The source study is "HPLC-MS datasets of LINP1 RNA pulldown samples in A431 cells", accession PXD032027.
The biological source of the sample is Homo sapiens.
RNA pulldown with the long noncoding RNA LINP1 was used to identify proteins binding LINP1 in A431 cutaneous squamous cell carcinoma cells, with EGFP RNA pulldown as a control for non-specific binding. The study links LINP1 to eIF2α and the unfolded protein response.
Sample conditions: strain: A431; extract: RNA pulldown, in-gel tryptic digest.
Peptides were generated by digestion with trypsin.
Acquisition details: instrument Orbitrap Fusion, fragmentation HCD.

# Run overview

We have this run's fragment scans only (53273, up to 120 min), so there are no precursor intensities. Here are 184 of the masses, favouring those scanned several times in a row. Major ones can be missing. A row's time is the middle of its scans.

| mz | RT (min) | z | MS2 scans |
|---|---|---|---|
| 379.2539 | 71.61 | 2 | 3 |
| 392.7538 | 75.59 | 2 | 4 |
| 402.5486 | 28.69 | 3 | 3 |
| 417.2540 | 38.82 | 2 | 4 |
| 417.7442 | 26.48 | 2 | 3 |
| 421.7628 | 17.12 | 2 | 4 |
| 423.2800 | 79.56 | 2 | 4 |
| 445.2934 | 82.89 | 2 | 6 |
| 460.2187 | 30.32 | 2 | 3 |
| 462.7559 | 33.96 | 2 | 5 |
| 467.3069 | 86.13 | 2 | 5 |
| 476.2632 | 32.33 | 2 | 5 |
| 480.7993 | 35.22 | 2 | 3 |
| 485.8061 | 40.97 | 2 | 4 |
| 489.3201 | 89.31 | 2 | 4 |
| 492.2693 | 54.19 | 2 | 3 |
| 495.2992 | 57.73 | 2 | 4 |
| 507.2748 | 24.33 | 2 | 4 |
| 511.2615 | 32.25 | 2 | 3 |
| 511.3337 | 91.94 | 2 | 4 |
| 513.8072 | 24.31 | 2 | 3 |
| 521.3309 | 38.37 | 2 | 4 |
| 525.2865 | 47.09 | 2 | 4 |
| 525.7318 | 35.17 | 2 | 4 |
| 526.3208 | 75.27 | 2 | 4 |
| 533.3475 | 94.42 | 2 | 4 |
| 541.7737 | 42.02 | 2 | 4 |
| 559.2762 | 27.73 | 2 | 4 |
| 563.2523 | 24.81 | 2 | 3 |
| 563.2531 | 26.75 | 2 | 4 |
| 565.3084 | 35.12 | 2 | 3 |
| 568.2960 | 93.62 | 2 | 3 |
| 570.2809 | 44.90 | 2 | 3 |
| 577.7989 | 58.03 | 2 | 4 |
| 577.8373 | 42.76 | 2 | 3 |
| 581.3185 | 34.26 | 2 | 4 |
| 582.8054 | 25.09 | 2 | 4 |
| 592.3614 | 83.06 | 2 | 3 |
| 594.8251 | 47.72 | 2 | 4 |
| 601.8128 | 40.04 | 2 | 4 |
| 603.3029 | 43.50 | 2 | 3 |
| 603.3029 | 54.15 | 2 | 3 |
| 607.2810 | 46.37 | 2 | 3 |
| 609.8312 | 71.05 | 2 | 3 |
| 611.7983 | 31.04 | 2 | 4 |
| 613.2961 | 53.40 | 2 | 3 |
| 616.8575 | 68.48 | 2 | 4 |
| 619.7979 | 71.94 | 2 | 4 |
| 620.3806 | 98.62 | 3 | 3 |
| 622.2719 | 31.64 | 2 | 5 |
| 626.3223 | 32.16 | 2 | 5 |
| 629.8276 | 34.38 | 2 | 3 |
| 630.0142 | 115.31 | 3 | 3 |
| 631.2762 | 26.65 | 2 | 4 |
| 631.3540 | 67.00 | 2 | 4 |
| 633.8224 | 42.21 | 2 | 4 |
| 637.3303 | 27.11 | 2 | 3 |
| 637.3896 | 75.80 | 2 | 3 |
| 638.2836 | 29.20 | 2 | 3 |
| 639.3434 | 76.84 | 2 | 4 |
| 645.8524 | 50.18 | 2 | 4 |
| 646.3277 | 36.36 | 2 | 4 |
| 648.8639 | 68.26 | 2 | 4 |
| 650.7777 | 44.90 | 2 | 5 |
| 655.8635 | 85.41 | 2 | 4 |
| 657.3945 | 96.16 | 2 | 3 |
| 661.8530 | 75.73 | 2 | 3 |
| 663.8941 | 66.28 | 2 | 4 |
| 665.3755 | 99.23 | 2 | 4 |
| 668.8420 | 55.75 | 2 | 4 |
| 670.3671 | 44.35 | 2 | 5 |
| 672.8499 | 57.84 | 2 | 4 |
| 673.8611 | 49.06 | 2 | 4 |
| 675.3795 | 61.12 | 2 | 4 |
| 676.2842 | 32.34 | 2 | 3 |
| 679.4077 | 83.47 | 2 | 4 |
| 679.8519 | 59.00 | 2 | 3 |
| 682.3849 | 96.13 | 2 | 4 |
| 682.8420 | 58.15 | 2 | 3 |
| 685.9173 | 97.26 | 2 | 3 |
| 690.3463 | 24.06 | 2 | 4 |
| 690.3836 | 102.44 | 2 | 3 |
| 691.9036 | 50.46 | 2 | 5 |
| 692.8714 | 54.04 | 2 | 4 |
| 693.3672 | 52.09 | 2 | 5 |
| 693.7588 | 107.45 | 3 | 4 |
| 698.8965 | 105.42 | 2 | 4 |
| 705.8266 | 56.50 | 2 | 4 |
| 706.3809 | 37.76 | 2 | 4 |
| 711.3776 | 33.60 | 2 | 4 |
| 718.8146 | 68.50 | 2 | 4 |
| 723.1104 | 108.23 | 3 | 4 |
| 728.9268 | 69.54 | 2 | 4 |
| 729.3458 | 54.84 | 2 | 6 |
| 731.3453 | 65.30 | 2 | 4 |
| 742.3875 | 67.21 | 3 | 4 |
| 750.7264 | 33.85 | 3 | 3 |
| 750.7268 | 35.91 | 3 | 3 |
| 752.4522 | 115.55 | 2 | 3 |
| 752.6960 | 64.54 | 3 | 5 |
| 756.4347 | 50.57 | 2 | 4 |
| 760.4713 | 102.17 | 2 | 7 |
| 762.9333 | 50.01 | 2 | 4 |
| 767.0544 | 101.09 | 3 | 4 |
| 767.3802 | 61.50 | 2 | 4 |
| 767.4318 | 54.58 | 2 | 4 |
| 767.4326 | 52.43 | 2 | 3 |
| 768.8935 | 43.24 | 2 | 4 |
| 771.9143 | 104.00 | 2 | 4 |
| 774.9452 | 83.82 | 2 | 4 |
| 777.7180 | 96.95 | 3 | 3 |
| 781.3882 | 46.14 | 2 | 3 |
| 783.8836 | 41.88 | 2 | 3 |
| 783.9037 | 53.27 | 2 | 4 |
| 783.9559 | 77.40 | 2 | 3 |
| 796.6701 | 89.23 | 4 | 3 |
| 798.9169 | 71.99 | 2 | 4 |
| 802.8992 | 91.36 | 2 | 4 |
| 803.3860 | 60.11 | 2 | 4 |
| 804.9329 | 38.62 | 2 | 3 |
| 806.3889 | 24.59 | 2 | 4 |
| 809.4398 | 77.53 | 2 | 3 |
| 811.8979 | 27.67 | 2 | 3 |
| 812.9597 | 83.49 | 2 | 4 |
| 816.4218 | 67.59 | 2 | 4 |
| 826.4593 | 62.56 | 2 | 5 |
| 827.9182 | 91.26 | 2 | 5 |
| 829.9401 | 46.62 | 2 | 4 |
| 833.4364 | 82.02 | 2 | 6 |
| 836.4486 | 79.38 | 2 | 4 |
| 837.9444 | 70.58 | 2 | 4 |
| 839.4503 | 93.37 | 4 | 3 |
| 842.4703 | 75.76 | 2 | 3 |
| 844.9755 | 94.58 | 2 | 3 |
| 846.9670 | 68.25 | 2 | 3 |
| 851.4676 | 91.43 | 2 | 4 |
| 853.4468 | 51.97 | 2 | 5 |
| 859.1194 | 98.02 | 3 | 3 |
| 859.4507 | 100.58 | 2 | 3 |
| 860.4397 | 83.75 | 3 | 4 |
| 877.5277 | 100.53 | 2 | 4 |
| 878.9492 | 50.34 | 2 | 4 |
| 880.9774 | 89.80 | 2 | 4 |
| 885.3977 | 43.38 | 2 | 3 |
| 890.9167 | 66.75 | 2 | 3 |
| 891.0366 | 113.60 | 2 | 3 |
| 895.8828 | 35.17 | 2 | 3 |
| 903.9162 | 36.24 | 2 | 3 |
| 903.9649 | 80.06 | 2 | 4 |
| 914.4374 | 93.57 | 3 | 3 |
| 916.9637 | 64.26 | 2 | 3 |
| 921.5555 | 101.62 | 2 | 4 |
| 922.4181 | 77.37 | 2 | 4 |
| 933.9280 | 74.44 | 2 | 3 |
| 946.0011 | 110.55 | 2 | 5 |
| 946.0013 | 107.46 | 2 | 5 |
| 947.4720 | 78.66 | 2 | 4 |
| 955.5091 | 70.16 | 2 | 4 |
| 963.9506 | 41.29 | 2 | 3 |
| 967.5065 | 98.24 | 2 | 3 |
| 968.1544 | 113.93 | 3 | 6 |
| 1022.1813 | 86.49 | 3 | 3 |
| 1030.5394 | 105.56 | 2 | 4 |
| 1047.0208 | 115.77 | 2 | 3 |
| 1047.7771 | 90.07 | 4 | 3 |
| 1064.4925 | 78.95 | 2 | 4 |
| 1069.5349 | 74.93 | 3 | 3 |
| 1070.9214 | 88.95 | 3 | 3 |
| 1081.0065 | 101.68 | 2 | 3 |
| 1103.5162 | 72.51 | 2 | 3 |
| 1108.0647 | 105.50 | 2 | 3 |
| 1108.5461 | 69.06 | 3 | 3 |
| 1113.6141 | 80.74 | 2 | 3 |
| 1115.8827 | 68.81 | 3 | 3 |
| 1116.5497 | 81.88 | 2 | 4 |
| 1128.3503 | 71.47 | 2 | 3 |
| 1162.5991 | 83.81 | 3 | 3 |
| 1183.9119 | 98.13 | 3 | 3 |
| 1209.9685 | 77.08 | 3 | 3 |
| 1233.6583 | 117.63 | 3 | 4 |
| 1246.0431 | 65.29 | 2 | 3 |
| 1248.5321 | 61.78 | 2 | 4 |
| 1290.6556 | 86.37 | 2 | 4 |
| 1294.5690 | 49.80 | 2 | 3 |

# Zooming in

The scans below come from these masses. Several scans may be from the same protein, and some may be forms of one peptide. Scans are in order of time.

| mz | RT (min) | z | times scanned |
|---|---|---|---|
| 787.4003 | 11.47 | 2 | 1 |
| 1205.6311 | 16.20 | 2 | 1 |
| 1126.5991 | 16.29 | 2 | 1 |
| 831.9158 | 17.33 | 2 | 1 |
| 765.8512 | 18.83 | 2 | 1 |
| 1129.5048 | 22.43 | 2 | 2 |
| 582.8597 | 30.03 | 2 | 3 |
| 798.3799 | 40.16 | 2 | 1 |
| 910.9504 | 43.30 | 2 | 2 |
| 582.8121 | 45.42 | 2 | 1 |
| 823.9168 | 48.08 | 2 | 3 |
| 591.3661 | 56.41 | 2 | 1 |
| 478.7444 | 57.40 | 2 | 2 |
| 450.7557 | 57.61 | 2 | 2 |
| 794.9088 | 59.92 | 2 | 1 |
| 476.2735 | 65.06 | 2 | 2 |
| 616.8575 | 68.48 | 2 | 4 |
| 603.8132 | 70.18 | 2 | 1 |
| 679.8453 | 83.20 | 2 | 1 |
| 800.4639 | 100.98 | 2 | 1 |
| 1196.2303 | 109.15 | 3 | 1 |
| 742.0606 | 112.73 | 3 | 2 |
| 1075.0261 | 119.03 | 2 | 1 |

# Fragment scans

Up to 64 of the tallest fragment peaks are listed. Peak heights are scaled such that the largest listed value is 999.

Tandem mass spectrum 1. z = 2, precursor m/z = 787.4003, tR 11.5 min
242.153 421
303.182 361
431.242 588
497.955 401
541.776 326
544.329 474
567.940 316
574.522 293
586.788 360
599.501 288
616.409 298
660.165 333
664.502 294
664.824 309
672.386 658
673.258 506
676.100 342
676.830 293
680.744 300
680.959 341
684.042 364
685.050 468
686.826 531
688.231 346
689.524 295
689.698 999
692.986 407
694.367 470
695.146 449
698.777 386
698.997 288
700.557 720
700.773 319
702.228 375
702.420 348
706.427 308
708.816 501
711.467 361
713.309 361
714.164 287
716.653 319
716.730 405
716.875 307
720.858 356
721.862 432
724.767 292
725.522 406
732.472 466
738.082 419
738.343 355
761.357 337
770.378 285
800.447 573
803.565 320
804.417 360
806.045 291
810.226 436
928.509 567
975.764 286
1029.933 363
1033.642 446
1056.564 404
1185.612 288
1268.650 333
Top hit: LQM(ox)EQQQQLQQR - almost certain
Source protein: Mitochondrial import receptor subunit TOM22 homolog (TOMM22, Q9NS69)
What each peak is:
242.153 421 b2
303.182 361 y2
431.242 588 y3
497.955 401 ?
541.776 326 ?
544.329 474 y4
567.940 316 ?
574.522 293 ?
586.788 360 ?
599.501 288 ?
616.409 298 ?
660.165 333 ?
664.502 294 ?
664.824 309 ?
672.386 658 y5
673.258 506 ?
676.100 342 ?
676.830 293 ?
680.744 300 ?
680.959 341 ?
684.042 364 ?
685.050 468 ?
686.826 531 ?
688.231 346 ?
689.524 295 ?
689.698 999 ?
692.986 407 ?
694.367 470 ?
695.146 449 ?
698.777 386 ?
698.997 288 ?
700.557 720 ?
700.773 319 ?
702.228 375 ?
702.420 348 ?
706.427 308 ?
708.816 501 ?
711.467 361 ?
713.309 361 ?
714.164 287 ?
716.653 319 ?
716.730 405 ?
716.875 307 ?
720.858 356 ?
721.862 432 ?
724.767 292 ?
725.522 406 ?
732.472 466 ?
738.082 419 ?
738.343 355 ?
761.357 337 ?
770.378 285 ?
800.447 573 y6
803.565 320 ?
804.417 360 ?
806.045 291 ?
810.226 436 ?
928.509 567 y7
975.764 286 ?
1029.933 363 ?
1033.642 446 ?
1056.564 404 y8
1185.612 288 y9
1268.650 333 y10-CH4SO

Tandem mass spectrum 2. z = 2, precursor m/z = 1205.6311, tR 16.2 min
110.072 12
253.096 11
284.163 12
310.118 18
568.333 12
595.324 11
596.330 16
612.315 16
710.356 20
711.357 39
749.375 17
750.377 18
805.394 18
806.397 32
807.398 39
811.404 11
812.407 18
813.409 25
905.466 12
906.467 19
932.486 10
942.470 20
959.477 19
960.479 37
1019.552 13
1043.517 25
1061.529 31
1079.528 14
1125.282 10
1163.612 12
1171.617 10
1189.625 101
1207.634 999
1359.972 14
Top hit: unidentified

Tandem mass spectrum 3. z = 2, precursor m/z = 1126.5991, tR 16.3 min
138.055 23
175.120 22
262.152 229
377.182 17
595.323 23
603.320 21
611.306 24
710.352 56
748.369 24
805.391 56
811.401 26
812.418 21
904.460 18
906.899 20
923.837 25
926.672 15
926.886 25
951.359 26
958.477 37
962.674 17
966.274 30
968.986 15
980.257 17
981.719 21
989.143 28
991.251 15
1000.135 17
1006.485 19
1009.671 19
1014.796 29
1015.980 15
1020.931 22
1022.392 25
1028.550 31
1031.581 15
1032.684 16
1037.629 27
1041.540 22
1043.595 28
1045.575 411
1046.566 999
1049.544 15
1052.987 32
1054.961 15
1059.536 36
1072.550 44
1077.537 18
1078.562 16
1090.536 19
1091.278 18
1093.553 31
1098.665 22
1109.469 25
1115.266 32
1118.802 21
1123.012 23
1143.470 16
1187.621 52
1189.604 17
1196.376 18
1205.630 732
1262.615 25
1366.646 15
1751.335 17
Top hit: no peptide assigned

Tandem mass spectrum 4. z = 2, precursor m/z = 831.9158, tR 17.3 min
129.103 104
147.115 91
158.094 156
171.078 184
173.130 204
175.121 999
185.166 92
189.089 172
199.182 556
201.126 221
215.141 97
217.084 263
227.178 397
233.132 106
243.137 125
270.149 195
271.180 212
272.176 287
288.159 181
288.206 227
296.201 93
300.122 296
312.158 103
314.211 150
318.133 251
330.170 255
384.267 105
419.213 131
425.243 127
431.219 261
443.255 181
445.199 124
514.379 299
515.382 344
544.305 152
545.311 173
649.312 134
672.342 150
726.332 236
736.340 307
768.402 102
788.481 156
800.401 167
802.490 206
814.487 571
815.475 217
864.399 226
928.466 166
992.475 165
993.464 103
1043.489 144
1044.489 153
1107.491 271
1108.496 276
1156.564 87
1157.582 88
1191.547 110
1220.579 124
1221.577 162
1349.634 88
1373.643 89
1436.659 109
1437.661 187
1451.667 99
Top hit: LLSELDQQSTEM(ox)PR - almost certain
Source protein: Double-stranded RNA-binding protein Staufen homolog 1 (STAU1, O95793)
What each peak is:
129.103 104 ?
147.115 91 ?
158.094 156 y1-NH3
171.078 184 ?
173.130 204 ?
175.121 999 y1
185.166 92 ?
189.089 172 ?
199.182 556 a2
201.126 221 ?
215.141 97 ?
217.084 263 ?
227.178 397 b2
233.132 106 ?
243.137 125 ?
270.149 195 ?
271.180 212 ?
272.176 287 y2
288.159 181 ?
288.206 227 ?
296.201 93 b3-H2O
300.122 296 internal STE-H2O
312.158 103 internal LSE-H2O
314.211 150 b3
318.133 251 internal STE
330.170 255 internal LSE
384.267 105 ?
419.213 131 y3
425.243 127 b4-H2O
431.219 261 ?
443.255 181 b4
445.199 124 internal SELD
514.379 299 ?
515.382 344 ?
544.305 152 ?
545.311 173 ?
649.312 134 y5
672.342 150 y6-CH4SO
726.332 236 ?
736.340 307 y6
768.402 102 ?
788.481 156 ?
800.401 167 y7-CH4SO
802.490 206 ?
814.487 571 ?
815.475 217 ?
864.399 226 y7
928.466 166 y8-CH4SO
992.475 165 y8
993.464 103 ?
1043.489 144 y9-CH4SO
1044.489 153 y9-CH4SO M+1
1107.491 271 y9
1108.496 276 y9 M+1
1156.564 87 ?
1157.582 88 ?
1191.547 110 ?
1220.579 124 y10
1221.577 162 y10 M+1
1349.634 88 y11
1373.643 89 b12-H2O
1436.659 109 y12
1437.661 187 y12 M+1
1451.667 99 ?

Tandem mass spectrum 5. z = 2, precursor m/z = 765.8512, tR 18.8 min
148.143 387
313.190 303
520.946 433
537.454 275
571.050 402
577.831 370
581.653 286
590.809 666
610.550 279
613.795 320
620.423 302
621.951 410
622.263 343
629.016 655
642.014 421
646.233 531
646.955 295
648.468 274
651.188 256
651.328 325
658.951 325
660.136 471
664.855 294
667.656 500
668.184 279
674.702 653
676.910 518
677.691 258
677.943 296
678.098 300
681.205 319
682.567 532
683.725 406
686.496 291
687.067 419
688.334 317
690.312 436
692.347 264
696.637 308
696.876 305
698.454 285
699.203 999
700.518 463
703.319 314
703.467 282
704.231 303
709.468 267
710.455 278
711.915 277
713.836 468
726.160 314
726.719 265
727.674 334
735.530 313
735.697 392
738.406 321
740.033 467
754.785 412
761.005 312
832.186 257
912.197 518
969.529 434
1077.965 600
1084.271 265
Top hit: not identified

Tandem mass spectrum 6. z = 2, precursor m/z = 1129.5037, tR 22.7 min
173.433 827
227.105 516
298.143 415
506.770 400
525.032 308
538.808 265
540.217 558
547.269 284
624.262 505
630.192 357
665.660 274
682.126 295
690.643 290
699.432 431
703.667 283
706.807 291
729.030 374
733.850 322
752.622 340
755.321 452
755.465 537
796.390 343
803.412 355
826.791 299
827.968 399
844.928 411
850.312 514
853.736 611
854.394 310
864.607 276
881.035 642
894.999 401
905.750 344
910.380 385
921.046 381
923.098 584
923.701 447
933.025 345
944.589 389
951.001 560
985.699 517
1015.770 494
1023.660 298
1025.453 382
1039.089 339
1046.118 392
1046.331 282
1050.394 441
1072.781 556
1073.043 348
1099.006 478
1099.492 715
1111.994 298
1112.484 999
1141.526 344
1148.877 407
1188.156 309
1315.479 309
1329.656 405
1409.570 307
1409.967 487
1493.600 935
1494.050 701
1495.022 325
Top hit: none found

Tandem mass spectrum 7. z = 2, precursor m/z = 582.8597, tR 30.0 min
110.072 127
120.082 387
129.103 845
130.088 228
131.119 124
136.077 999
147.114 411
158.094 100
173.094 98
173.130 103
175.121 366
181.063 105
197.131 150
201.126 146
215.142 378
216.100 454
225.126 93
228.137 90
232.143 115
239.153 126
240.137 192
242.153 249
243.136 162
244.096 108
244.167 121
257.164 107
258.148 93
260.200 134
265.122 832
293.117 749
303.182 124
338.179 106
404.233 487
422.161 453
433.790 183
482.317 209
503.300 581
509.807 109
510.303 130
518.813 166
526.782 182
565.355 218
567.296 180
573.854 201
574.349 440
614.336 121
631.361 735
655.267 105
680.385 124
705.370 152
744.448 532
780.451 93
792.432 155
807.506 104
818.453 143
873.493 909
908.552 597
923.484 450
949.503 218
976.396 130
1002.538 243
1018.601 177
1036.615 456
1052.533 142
Top hit: KQNLLKHQR - almost certain
Source protein: Zinc finger protein 282 (ZNF282, Q9UDV7)
What each peak is:
110.072 127 immonium H
120.082 387 ?
129.103 845 ?
130.088 228 ?
131.119 124 ?
136.077 999 ?
147.114 411 ?
158.094 100 y1-NH3
173.094 98 ?
173.130 103 ?
175.121 366 y1
181.063 105 ?
197.131 150 ?
201.126 146 ?
215.142 378 ?
216.100 454 ?
225.126 93 ?
228.137 90 ?
232.143 115 ?
239.153 126 b2-H2O
240.137 192 b2-NH3
242.153 249 ?
243.136 162 ?
244.096 108 ?
244.167 121 ?
257.164 107 b2
258.148 93 ?
260.200 134 ?
265.122 832 ?
293.117 749 ?
303.182 124 y2
338.179 106 ?
404.233 487 ?
422.161 453 ?
433.790 183 ?
482.317 209 ?
503.300 581 ?
509.807 109 ?
510.303 130 y8-NH3 2+
518.813 166 y8 2+
526.782 182 ?
565.355 218 ?
567.296 180 ?
573.854 201 parent-H2O 2+
574.349 440 parent-NH3 2+
614.336 121 ?
631.361 735 ?
655.267 105 ?
680.385 124 ?
705.370 152 ?
744.448 532 ?
780.451 93 ?
792.432 155 ?
807.506 104 ?
818.453 143 ?
873.493 909 ?
908.552 597 y7
923.484 450 ?
949.503 218 ?
976.396 130 ?
1002.538 243 ?
1018.601 177 ?
1036.615 456 y8
1052.533 142 ?
Probably co-isolated: YEELQVTAGR/2 at m/z 583.30, with 232.143: y2 | 293.117: b2 | 404.233: y4 | 422.161: b3 | 503.300: y5 | 631.361: y6 | 744.448: y7 | 873.493: y8 | 1002.538: y9

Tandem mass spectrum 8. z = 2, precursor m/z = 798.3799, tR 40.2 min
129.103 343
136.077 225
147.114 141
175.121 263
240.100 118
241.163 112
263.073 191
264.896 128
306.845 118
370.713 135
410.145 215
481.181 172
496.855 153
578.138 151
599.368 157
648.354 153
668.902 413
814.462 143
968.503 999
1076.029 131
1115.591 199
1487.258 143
Top hit: M(ox)DFAFPGSTNSLHR - highly likely
Source protein: Integrin beta-4 (ITGB4, P16144)
What each peak is:
129.103 343 ?
136.077 225 ?
147.114 141 ?
175.121 263 y1
240.100 118 ?
241.163 112 ?
263.073 191 b2
264.896 128 ?
306.845 118 ?
370.713 135 ?
410.145 215 b3
481.181 172 b4
496.855 153 ?
578.138 151 ?
599.368 157 ?
648.354 153 ?
668.902 413 ?
814.462 143 ?
968.503 999 y9
1076.029 131 ?
1115.591 199 ?
1487.258 143 ?

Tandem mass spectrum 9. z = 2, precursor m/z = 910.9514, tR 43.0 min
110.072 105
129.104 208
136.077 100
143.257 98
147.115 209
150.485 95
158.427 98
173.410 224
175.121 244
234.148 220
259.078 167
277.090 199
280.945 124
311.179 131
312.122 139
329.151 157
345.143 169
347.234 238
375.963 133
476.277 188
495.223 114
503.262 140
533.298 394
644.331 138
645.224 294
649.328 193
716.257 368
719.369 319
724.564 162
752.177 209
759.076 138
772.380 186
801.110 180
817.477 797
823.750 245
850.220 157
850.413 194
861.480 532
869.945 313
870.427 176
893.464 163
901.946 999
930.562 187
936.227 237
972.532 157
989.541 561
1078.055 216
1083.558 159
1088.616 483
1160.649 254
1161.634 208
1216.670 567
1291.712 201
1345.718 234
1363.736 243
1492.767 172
Top hit: QAEM(ox)EGAVQSIQGELSK - almost certain
Source protein: Caveolae-associated protein 1 (CAVIN1, Q6NZI2)
What each peak is:
110.072 105 ?
129.104 208 y1-H2O
136.077 100 ?
143.257 98 ?
147.115 209 y1
150.485 95 ?
158.427 98 ?
173.410 224 ?
175.121 244 ?
234.148 220 y2
259.078 167 internal EM(ox)-H2O
277.090 199 internal EM(ox)
280.945 124 ?
311.179 131 ?
312.122 139 b3-NH3
329.151 157 b3
345.143 169 ?
347.234 238 y3
375.963 133 ?
476.277 188 y4
495.223 114 ?
503.262 140 ?
533.298 394 y5
644.331 138 y6-NH3
645.224 294 b6-NH3
649.328 193 ?
716.257 368 b7-NH3
719.369 319 ?
724.564 162 ?
752.177 209 ?
759.076 138 ?
772.380 186 ?
801.110 180 ?
817.477 797 ?
823.750 245 ?
850.220 157 ?
850.413 194 ?
861.480 532 y8
869.945 313 ?
870.427 176 ?
893.464 163 ?
901.946 999 parent-H2O 2+
930.562 187 ?
936.227 237 ?
972.532 157 ?
989.541 561 y9
1078.055 216 ?
1083.558 159 ?
1088.616 483 y10
1160.649 254 ?
1161.634 208 ?
1216.670 567 y12
1291.712 201 ?
1345.718 234 y13
1363.736 243 ?
1492.767 172 y14

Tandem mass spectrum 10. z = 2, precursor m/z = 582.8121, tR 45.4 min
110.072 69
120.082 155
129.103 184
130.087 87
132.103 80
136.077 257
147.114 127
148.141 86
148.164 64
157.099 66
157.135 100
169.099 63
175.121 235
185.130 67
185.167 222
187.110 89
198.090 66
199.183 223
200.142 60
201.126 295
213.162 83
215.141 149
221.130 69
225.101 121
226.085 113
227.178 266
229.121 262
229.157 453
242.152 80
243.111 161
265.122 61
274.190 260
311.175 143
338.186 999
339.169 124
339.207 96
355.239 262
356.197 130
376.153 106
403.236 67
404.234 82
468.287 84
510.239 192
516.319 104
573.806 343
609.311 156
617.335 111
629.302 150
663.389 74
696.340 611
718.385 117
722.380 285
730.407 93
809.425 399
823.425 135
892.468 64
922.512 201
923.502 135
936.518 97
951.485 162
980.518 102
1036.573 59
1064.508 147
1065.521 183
Top hit: QNLLSVGDYR - almost certain
Source protein: SWI/SNF-related matrix-associated actin-dependent regulator of chromatin subfamily A member 5 (SMARCA5, O60264)
What each peak is:
110.072 69 ?
120.082 155 ?
129.103 184 ?
130.087 87 ?
132.103 80 ?
136.077 257 immonium Y
147.114 127 ?
148.141 86 ?
148.164 64 ?
157.099 66 ?
157.135 100 ?
169.099 63 ?
175.121 235 y1
185.130 67 ?
185.167 222 ?
187.110 89 ?
198.090 66 ?
199.183 223 ?
200.142 60 ?
201.126 295 ?
213.162 83 ?
215.141 149 ?
221.130 69 ?
225.101 121 b2-H2O
226.085 113 b2-NH3
227.178 266 ?
229.121 262 ?
229.157 453 ?
242.152 80 ?
243.111 161 b2
265.122 61 ?
274.190 260 ?
311.175 143 ?
338.186 999 y2
339.169 124 b3-NH3
339.207 96 ?
355.239 262 ?
356.197 130 b3
376.153 106 ?
403.236 67 ?
404.234 82 ?
468.287 84 ?
510.239 192 y4
516.319 104 ?
573.806 343 parent-H2O 2+
609.311 156 y5
617.335 111 ?
629.302 150 ?
663.389 74 ?
696.340 611 y6
718.385 117 ?
722.380 285 ?
730.407 93 ?
809.425 399 y7
823.425 135 ?
892.468 64 ?
922.512 201 y8
923.502 135 ?
936.518 97 ?
951.485 162 ?
980.518 102 ?
1036.573 59 ?
1064.508 147 ?
1065.521 183 ?

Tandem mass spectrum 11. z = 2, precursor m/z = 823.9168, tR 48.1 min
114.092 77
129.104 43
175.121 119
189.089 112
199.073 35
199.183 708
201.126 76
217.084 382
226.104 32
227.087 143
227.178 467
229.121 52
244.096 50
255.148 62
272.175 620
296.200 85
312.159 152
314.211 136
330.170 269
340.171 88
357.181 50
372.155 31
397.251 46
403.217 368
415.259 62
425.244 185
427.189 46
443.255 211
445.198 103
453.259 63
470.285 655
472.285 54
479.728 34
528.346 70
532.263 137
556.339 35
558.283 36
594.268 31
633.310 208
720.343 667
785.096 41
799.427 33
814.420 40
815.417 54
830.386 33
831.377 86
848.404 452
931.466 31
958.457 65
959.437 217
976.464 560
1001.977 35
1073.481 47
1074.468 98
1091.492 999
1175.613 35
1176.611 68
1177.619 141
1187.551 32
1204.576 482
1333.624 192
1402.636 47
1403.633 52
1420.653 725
Against scan 4, the neutral mass is about 16.00 Da lighter. Shared peaks include scan 4's b2, b3, b4, y1 and y2. Shifted by that mass: scan 4's y3 to 403.217, y5 to 633.310, y6 to 720.343, y7 to 848.404, y8 to 976.464.
Top hit: LLSELDQQSTEMPR - almost certain
Source protein: Double-stranded RNA-binding protein Staufen homolog 1 (STAU1, O95793)
What each peak is:
114.092 77 ?
129.104 43 ?
175.121 119 y1
189.089 112 internal ST
199.073 35 internal SE-H2O
199.183 708 a2
201.126 76 internal LS
217.084 382 internal SE
226.104 32 ?
227.087 143 ?
227.178 467 b2
229.121 52 internal LD
244.096 50 internal DQ
255.148 62 y2-NH3
272.175 620 y2
296.200 85 b3-H2O
312.159 152 internal LSE-H2O
314.211 136 b3
330.170 269 internal LSE
340.171 88 ?
357.181 50 internal LDQ
372.155 31 internal DQQ
397.251 46 ?
403.217 368 y3
415.259 62 a4
425.244 185 b4-H2O
427.189 46 ?
443.255 211 b4
445.198 103 internal SELD
453.259 63 ?
470.285 655 ?
472.285 54 ?
479.728 34 y8-H2O 2+
528.346 70 a5
532.263 137 y4
556.339 35 b5
558.283 36 ?
594.268 31 ?
633.310 208 y5
720.343 667 y6
785.096 41 ?
799.427 33 b7
814.420 40 ?
815.417 54 ?
830.386 33 y7-H2O
831.377 86 y7-NH3
848.404 452 y7
931.466 31 ?
958.457 65 y8-H2O
959.437 217 y8-NH3
976.464 560 y8
1001.977 35 ?
1073.481 47 y9-H2O
1074.468 98 y9-NH3
1091.492 999 y9
1175.613 35 ?
1176.611 68 ?
1177.619 141 ?
1187.551 32 y10-NH3
1204.576 482 y10
1333.624 192 y11
1402.636 47 y12-H2O
1403.633 52 y12-NH3
1420.653 725 y12

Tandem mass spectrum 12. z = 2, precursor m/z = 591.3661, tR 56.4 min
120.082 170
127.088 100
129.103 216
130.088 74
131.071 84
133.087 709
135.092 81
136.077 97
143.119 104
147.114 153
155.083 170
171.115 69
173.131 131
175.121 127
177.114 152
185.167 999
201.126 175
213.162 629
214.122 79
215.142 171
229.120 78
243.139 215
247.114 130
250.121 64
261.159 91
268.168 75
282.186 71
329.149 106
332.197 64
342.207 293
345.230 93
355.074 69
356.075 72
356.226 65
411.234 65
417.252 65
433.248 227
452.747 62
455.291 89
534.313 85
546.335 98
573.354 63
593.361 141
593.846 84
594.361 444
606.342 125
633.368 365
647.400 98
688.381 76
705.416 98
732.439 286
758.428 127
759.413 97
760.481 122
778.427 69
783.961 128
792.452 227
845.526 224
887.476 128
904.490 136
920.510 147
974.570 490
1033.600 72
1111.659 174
Top hit: no confident match

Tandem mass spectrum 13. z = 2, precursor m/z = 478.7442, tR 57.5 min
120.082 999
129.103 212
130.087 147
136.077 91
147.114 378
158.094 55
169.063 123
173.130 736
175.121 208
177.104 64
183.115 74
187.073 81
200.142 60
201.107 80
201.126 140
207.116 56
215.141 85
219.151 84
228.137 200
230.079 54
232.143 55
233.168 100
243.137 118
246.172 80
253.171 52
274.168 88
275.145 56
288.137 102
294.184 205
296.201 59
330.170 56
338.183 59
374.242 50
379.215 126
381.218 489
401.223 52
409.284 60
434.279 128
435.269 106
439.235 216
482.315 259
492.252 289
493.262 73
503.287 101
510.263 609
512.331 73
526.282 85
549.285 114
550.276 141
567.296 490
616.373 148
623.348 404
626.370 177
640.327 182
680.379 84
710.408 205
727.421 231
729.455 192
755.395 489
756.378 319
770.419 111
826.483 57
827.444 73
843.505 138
Top hit: EGFLESFK - almost certain
Source protein: Mitochondrial inner membrane protein OXA1L (OXA1L, Q15070)
What each peak is:
120.082 999 immonium F
129.103 212 y1-H2O
130.087 147 y1-NH3
136.077 91 ?
147.114 378 y1
158.094 55 ?
169.063 123 b2-H2O
173.130 736 ?
175.121 208 ?
177.104 64 ?
183.115 74 ?
187.073 81 b2
200.142 60 ?
201.107 80 ?
201.126 140 ?
207.116 56 ?
215.141 85 ?
219.151 84 ?
228.137 200 ?
230.079 54 ?
232.143 55 ?
233.168 100 ?
243.137 118 ?
246.172 80 ?
253.171 52 ?
274.168 88 ?
275.145 56 ?
288.137 102 ?
294.184 205 y2
296.201 59 ?
330.170 56 internal LES
338.183 59 ?
374.242 50 ?
379.215 126 ?
381.218 489 y3
401.223 52 ?
409.284 60 ?
434.279 128 ?
435.269 106 ?
439.235 216 ?
482.315 259 ?
492.252 289 y4-H2O
493.262 73 ?
503.287 101 ?
510.263 609 y4
512.331 73 ?
526.282 85 ?
549.285 114 ?
550.276 141 ?
567.296 490 ?
616.373 148 ?
623.348 404 y5
626.370 177 ?
640.327 182 ?
680.379 84 ?
710.408 205 ?
727.421 231 ?
729.455 192 ?
755.395 489 ?
756.378 319 ?
770.419 111 y6
826.483 57 ?
827.444 73 y7
843.505 138 ?

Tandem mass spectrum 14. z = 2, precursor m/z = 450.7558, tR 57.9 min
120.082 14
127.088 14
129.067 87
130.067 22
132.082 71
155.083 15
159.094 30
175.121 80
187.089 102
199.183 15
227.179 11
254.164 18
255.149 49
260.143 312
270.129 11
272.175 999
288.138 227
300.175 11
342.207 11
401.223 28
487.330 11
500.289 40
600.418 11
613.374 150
Top hit: LC[+71.0371]LLDPR - highly likely
Source protein: Integrator complex assembly factor WDR73 (WDR73, Q6P4I2)
What each peak is:
120.082 14 ?
127.088 14 ?
129.067 87 ?
130.067 22 ?
132.082 71 ?
155.083 15 ?
159.094 30 ?
175.121 80 y1
187.089 102 ?
199.183 15 internal LL-CO
227.179 11 internal LL
254.164 18 y2-H2O
255.149 49 y2-NH3
260.143 312 a2
270.129 11 b2-H2O
272.175 999 y2
288.138 227 b2
300.175 11 ?
342.207 11 internal LLD
401.223 28 b3
487.330 11 ?
500.289 40 y4
600.418 11 ?
613.374 150 y5

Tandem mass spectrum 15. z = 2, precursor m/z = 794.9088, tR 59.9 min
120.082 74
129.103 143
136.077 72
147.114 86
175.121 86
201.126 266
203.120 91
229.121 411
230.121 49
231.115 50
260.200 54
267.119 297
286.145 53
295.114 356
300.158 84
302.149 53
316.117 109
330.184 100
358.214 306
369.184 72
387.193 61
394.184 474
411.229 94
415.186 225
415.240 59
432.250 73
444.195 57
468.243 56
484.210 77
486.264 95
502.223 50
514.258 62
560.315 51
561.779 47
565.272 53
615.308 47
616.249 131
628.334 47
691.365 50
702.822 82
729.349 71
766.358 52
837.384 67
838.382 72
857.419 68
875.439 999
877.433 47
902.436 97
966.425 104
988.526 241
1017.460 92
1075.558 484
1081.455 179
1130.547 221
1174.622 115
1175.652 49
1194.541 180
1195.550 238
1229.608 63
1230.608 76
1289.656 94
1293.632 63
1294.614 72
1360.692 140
Top hit: VEADVSLPSMQGDLK - almost certain
Source protein: Protein AHNAK2 (AHNAK2, Q8IVF2)
What each peak is:
120.082 74 ?
129.103 143 y1-H2O
136.077 72 ?
147.114 86 y1
175.121 86 ?
201.126 266 a2
203.120 91 ?
229.121 411 b2
230.121 49 ?
231.115 50 ?
260.200 54 y2
267.119 297 ?
286.145 53 internal ADV
295.114 356 ?
300.158 84 b3
302.149 53 ?
316.117 109 internal EAD
330.184 100 ?
358.214 306 ?
369.184 72 ?
387.193 61 a4
394.184 474 ?
411.229 94 ?
415.186 225 b4
415.240 59 ?
432.250 73 y4
444.195 57 internal PSMQ
468.243 56 ?
484.210 77 ?
486.264 95 a5
502.223 50 ?
514.258 62 b5
560.315 51 y5
561.779 47 ?
565.272 53 ?
615.308 47 ?
616.249 131 internal PSMQGD
628.334 47 ?
691.365 50 ?
702.822 82 ?
729.349 71 ?
766.358 52 ?
837.384 67 ?
838.382 72 ?
857.419 68 y8-H2O
875.439 999 y8
877.433 47 ?
902.436 97 ?
966.425 104 ?
988.526 241 y9
1017.460 92 ?
1075.558 484 y10
1081.455 179 ?
1130.547 221 ?
1174.622 115 y11
1175.652 49 ?
1194.541 180 ?
1195.550 238 ?
1229.608 63 ?
1230.608 76 ?
1289.656 94 y12
1293.632 63 ?
1294.614 72 ?
1360.692 140 y13
Probably co-isolated: M(ox)FVLDEADEM(ox)LSR/2 at m/z 794.36, with 175.121: y1 | 295.114: b2 | 394.184: b3 | 837.384: y7 | 966.425: y8 | 1081.455: y9 | 1194.541: y10

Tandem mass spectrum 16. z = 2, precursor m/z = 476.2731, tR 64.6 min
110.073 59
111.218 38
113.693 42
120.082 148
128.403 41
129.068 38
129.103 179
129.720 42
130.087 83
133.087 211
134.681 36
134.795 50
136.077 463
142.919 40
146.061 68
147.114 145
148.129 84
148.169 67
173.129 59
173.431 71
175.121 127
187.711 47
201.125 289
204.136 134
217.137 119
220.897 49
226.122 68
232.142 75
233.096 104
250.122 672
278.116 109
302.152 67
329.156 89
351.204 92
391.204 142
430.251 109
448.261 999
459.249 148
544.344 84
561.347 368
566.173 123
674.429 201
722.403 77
Top hit: GYGILPGFK - almost certain
Source protein: Adhesion G protein-coupled receptor F5 (ADGRF5, Q8IZF2)
What each peak is:
110.073 59 ?
111.218 38 ?
113.693 42 ?
120.082 148 immonium F
128.403 41 ?
129.068 38 ?
129.103 179 y1-H2O
129.720 42 ?
130.087 83 y1-NH3
133.087 211 ?
134.681 36 ?
134.795 50 ?
136.077 463 immonium Y
142.919 40 ?
146.061 68 ?
147.114 145 y1
148.129 84 ?
148.169 67 ?
173.129 59 ?
173.431 71 ?
175.121 127 ?
187.711 47 ?
201.125 289 ?
204.136 134 ?
217.137 119 ?
220.897 49 ?
226.122 68 ?
232.142 75 ?
233.096 104 ?
250.122 672 a3
278.116 109 b3
302.152 67 internal PGF
329.156 89 ?
351.204 92 y3
391.204 142 b4
430.251 109 y4-H2O
448.261 999 y4
459.249 148 ?
544.344 84 ?
561.347 368 y5
566.173 123 ?
674.429 201 y6
722.403 77 ?

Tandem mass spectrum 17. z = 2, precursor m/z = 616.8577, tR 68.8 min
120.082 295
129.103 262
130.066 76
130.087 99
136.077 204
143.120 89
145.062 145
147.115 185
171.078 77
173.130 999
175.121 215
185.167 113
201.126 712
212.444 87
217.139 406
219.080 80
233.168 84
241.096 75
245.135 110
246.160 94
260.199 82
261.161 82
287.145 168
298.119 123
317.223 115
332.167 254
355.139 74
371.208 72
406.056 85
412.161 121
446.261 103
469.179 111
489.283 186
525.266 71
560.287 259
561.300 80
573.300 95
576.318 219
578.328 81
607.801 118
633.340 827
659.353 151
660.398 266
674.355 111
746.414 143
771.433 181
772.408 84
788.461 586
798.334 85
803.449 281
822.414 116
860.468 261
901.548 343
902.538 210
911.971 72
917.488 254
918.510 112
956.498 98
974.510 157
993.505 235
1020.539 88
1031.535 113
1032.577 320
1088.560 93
Top hit: SLMIQTLEAVK - almost certain
Source protein: Small ribosomal subunit protein uS7m (MRPS7, Q9Y2R9)
What each peak is:
120.082 295 ?
129.103 262 y1-H2O
130.066 76 ?
130.087 99 y1-NH3
136.077 204 ?
143.120 89 ?
145.062 145 ?
147.115 185 y1
171.078 77 ?
173.130 999 a2
175.121 215 ?
185.167 113 ?
201.126 712 b2
212.444 87 ?
217.139 406 ?
219.080 80 ?
233.168 84 ?
241.096 75 ?
245.135 110 ?
246.160 94 ?
260.199 82 ?
261.161 82 ?
287.145 168 ?
298.119 123 ?
317.223 115 y3
332.167 254 b3
355.139 74 ?
371.208 72 ?
406.056 85 ?
412.161 121 ?
446.261 103 y4
469.179 111 ?
489.283 186 ?
525.266 71 ?
560.287 259 ?
561.300 80 ?
573.300 95 b5
576.318 219 ?
578.328 81 ?
607.801 118 ?
633.340 827 ?
659.353 151 ?
660.398 266 y6
674.355 111 b6
746.414 143 ?
771.433 181 y7-NH3
772.408 84 ?
788.461 586 y7
798.334 85 ?
803.449 281 ?
822.414 116 ?
860.468 261 ?
901.548 343 y8
902.538 210 ?
911.971 72 ?
917.488 254 ?
918.510 112 ?
956.498 98 ?
974.510 157 ?
993.505 235 ?
1020.539 88 ?
1031.535 113 ?
1032.577 320 y9
1088.560 93 ?

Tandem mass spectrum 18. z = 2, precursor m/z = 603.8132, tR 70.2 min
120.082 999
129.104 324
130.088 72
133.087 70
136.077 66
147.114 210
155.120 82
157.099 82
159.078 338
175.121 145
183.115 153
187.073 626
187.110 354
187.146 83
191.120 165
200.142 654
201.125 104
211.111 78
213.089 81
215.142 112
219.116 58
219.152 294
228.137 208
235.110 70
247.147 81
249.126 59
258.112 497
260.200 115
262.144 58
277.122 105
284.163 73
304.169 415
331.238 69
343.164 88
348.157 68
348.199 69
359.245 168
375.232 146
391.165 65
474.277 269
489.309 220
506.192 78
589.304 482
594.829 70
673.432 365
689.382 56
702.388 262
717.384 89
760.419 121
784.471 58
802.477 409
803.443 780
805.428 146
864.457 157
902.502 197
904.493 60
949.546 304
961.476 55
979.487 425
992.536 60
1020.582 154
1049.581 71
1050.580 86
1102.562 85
Top hit: NLDFQDVLDK - highly likely
Source protein: RNA-splicing ligase RtcB homolog (RTCB, Q9Y3I0)
What each peak is:
120.082 999 immonium F
129.104 324 y1-H2O
130.088 72 y1-NH3
133.087 70 ?
136.077 66 ?
147.114 210 y1
155.120 82 ?
157.099 82 ?
159.078 338 ?
175.121 145 ?
183.115 153 ?
187.073 626 ?
187.110 354 ?
187.146 83 ?
191.120 165 ?
200.142 654 a2
201.125 104 ?
211.111 78 b2-NH3
213.089 81 ?
215.142 112 ?
219.116 58 ?
219.152 294 ?
228.137 208 b2
235.110 70 ?
247.147 81 ?
249.126 59 ?
258.112 497 ?
260.200 115 ?
262.144 58 y2
277.122 105 ?
284.163 73 ?
304.169 415 ?
331.238 69 ?
343.164 88 b3
348.157 68 ?
348.199 69 ?
359.245 168 ?
375.232 146 y3
391.165 65 internal DFQ
474.277 269 ?
489.309 220 ?
506.192 78 internal DFQD
589.304 482 ?
594.829 70 ?
673.432 365 ?
689.382 56 ?
702.388 262 ?
717.384 89 y6
760.419 121 ?
784.471 58 ?
802.477 409 ?
803.443 780 ?
805.428 146 ?
864.457 157 y7
902.502 197 ?
904.493 60 ?
949.546 304 ?
961.476 55 y8-H2O
979.487 425 y8
992.536 60 ?
1020.582 154 ?
1049.581 71 ?
1050.580 86 ?
1102.562 85 ?
Probably co-isolated: DAAFEALGTALK/2 at m/z 603.83, with 187.073: b2 | 258.112: b3 | 260.200: y2 | 331.238: y3 | 489.309: y5 | 673.432: y7 | 802.477: y8 | 949.546: y9 | 1020.582: y10

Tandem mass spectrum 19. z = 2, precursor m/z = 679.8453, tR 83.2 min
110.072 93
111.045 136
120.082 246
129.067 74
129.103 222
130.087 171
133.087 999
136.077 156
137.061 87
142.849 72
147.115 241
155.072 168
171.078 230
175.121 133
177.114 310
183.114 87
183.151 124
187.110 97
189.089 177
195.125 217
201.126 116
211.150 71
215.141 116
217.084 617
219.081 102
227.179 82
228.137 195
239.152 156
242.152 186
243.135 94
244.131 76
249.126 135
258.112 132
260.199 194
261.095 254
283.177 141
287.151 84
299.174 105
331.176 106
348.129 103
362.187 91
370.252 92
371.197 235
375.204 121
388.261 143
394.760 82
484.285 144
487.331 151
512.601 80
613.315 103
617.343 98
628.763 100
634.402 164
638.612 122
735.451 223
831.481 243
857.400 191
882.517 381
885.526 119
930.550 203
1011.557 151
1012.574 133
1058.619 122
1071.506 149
Top hit: TDMEFTFVQLK - almost certain
Source protein: Keratin, type II cytoskeletal 80 (KRT80, Q6KB66) (or a close relative)
What each peak is:
110.072 93 ?
111.045 136 ?
120.082 246 immonium F
129.067 74 ?
129.103 222 y1-H2O
130.087 171 y1-NH3
133.087 999 ?
136.077 156 ?
137.061 87 ?
142.849 72 ?
147.115 241 y1
155.072 168 ?
171.078 230 ?
175.121 133 ?
177.114 310 ?
183.114 87 ?
183.151 124 ?
187.110 97 ?
189.089 177 a2
195.125 217 ?
201.126 116 ?
211.150 71 ?
215.141 116 ?
217.084 617 b2
219.081 102 ?
227.179 82 ?
228.137 195 ?
239.152 156 ?
242.152 186 ?
243.135 94 ?
244.131 76 ?
249.126 135 ?
258.112 132 ?
260.199 194 y2
261.095 254 ?
283.177 141 ?
287.151 84 ?
299.174 105 ?
331.176 106 ?
348.129 103 b3
362.187 91 ?
370.252 92 y3-H2O
371.197 235 ?
375.204 121 ?
388.261 143 y3
394.760 82 ?
484.285 144 ?
487.331 151 y4
512.601 80 ?
613.315 103 ?
617.343 98 ?
628.763 100 ?
634.402 164 y5
638.612 122 ?
735.451 223 y6
831.481 243 ?
857.400 191 ?
882.517 381 y7
885.526 119 ?
930.550 203 ?
1011.557 151 y8
1012.574 133 ?
1058.619 122 ?
1071.506 149 ?

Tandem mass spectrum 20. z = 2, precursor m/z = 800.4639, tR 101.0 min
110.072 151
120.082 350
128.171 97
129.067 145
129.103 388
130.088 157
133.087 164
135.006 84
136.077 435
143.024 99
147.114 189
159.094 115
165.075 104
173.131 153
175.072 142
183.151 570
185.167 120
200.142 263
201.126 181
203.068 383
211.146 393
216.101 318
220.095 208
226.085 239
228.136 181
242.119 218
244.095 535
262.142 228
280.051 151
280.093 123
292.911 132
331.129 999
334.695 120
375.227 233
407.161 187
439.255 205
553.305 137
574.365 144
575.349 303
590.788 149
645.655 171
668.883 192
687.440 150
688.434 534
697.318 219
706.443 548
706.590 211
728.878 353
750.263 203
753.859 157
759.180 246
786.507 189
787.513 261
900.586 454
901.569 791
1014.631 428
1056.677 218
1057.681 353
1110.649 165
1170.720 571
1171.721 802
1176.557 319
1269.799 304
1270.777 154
Top hit: SDQVNGVLVLSLLDK - almost certain
Source protein: Caveolae-associated protein 1 (CAVIN1, Q6NZI2)
What each peak is:
110.072 151 ?
120.082 350 ?
128.171 97 ?
129.067 145 ?
129.103 388 y1-H2O
130.088 157 y1-NH3
133.087 164 ?
135.006 84 ?
136.077 435 ?
143.024 99 ?
147.114 189 y1
159.094 115 ?
165.075 104 ?
173.131 153 ?
175.072 142 a2
183.151 570 ?
185.167 120 ?
200.142 263 ?
201.126 181 ?
203.068 383 b2
211.146 393 ?
216.101 318 ?
220.095 208 ?
226.085 239 ?
228.136 181 ?
242.119 218 ?
244.095 535 ?
262.142 228 y2
280.051 151 ?
280.093 123 ?
292.911 132 ?
331.129 999 b3
334.695 120 ?
375.227 233 y3
407.161 187 ?
439.255 205 ?
553.305 137 ?
574.365 144 ?
575.349 303 y5
590.788 149 ?
645.655 171 ?
668.883 192 ?
687.440 150 ?
688.434 534 y6
697.318 219 ?
706.443 548 ?
706.590 211 ?
728.878 353 ?
750.263 203 ?
753.859 157 ?
759.180 246 ?
786.507 189 ?
787.513 261 ?
900.586 454 y8
901.569 791 ?
1014.631 428 ?
1056.677 218 y10
1057.681 353 ?
1110.649 165 ?
1170.720 571 y11
1171.721 802 y11 M+1
1176.557 319 ?
1269.799 304 y12
1270.777 154 ?

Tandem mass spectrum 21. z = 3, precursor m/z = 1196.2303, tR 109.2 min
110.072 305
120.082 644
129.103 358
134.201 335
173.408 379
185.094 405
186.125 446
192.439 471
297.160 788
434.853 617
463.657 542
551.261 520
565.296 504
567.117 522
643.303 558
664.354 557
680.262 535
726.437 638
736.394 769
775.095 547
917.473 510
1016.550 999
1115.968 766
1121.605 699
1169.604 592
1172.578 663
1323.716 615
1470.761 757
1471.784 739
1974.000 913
Top hit: none found

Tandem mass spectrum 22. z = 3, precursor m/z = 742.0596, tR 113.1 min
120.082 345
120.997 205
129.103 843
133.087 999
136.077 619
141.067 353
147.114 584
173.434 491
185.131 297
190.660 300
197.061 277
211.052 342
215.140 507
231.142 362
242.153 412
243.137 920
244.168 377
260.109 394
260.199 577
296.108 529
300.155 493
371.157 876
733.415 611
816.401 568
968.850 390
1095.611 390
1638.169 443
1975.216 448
Top hit: not identified

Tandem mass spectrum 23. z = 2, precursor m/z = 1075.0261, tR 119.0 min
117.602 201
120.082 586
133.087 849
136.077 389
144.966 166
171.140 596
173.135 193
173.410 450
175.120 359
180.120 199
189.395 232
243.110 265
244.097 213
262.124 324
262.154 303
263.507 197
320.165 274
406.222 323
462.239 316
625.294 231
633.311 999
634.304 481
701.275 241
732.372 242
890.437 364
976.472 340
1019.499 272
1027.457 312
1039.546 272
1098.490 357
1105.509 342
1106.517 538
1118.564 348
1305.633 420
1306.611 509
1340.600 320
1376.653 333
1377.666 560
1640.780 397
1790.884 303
Top hit: no confident match

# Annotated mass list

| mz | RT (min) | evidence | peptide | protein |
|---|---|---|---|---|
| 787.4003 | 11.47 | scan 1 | LQM(ox)EQQQQLQQR | TOMM22 |
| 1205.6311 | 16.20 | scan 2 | unlabelled | - |
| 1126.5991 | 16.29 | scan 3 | unlabelled | - |
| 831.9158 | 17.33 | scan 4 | LLSELDQQSTEM(ox)PR | STAU1 |
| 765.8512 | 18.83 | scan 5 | unlabelled | - |
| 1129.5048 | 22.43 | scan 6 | unlabelled | - |
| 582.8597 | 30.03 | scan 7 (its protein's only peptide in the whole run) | KQNLLKHQR | ZNF282 (rests on one peptide) |
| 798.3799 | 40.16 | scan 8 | M(ox)DFAFPGSTNSLHR | ITGB4 |
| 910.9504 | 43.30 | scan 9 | QAEM(ox)EGAVQSIQGELSK | CAVIN1 |
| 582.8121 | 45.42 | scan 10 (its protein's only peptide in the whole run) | QNLLSVGDYR | SMARCA5 (rests on one peptide) |
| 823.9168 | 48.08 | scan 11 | LLSELDQQSTEMPR | STAU1 |
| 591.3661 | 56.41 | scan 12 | unlabelled | - |
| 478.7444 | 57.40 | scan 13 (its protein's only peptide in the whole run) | EGFLESFK | OXA1L (rests on one peptide) |
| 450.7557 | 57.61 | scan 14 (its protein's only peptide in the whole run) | LC[+71.0371]LLDPR | WDR73 (rests on one peptide) |
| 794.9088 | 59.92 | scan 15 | VEADVSLPSMQGDLK | AHNAK2 |
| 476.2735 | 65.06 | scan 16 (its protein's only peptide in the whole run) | GYGILPGFK | ADGRF5 (rests on one peptide) |
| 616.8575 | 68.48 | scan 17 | SLMIQTLEAVK | MRPS7 |
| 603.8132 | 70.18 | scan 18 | NLDFQDVLDK | RTCB |
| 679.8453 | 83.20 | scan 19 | TDMEFTFVQLK | KRT80 (or a close relative) |
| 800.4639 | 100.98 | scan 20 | SDQVNGVLVLSLLDK | CAVIN1 |
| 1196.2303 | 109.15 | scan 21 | unlabelled | - |
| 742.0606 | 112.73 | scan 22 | unlabelled | - |
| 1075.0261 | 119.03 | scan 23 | unlabelled | - |

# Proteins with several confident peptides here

- Scans 9 and 20: 2 peptides of Caveolae-associated protein 1 (CAVIN1, Q6NZI2). These scans cover residues 46-60 and 79-95 of its 390 residues.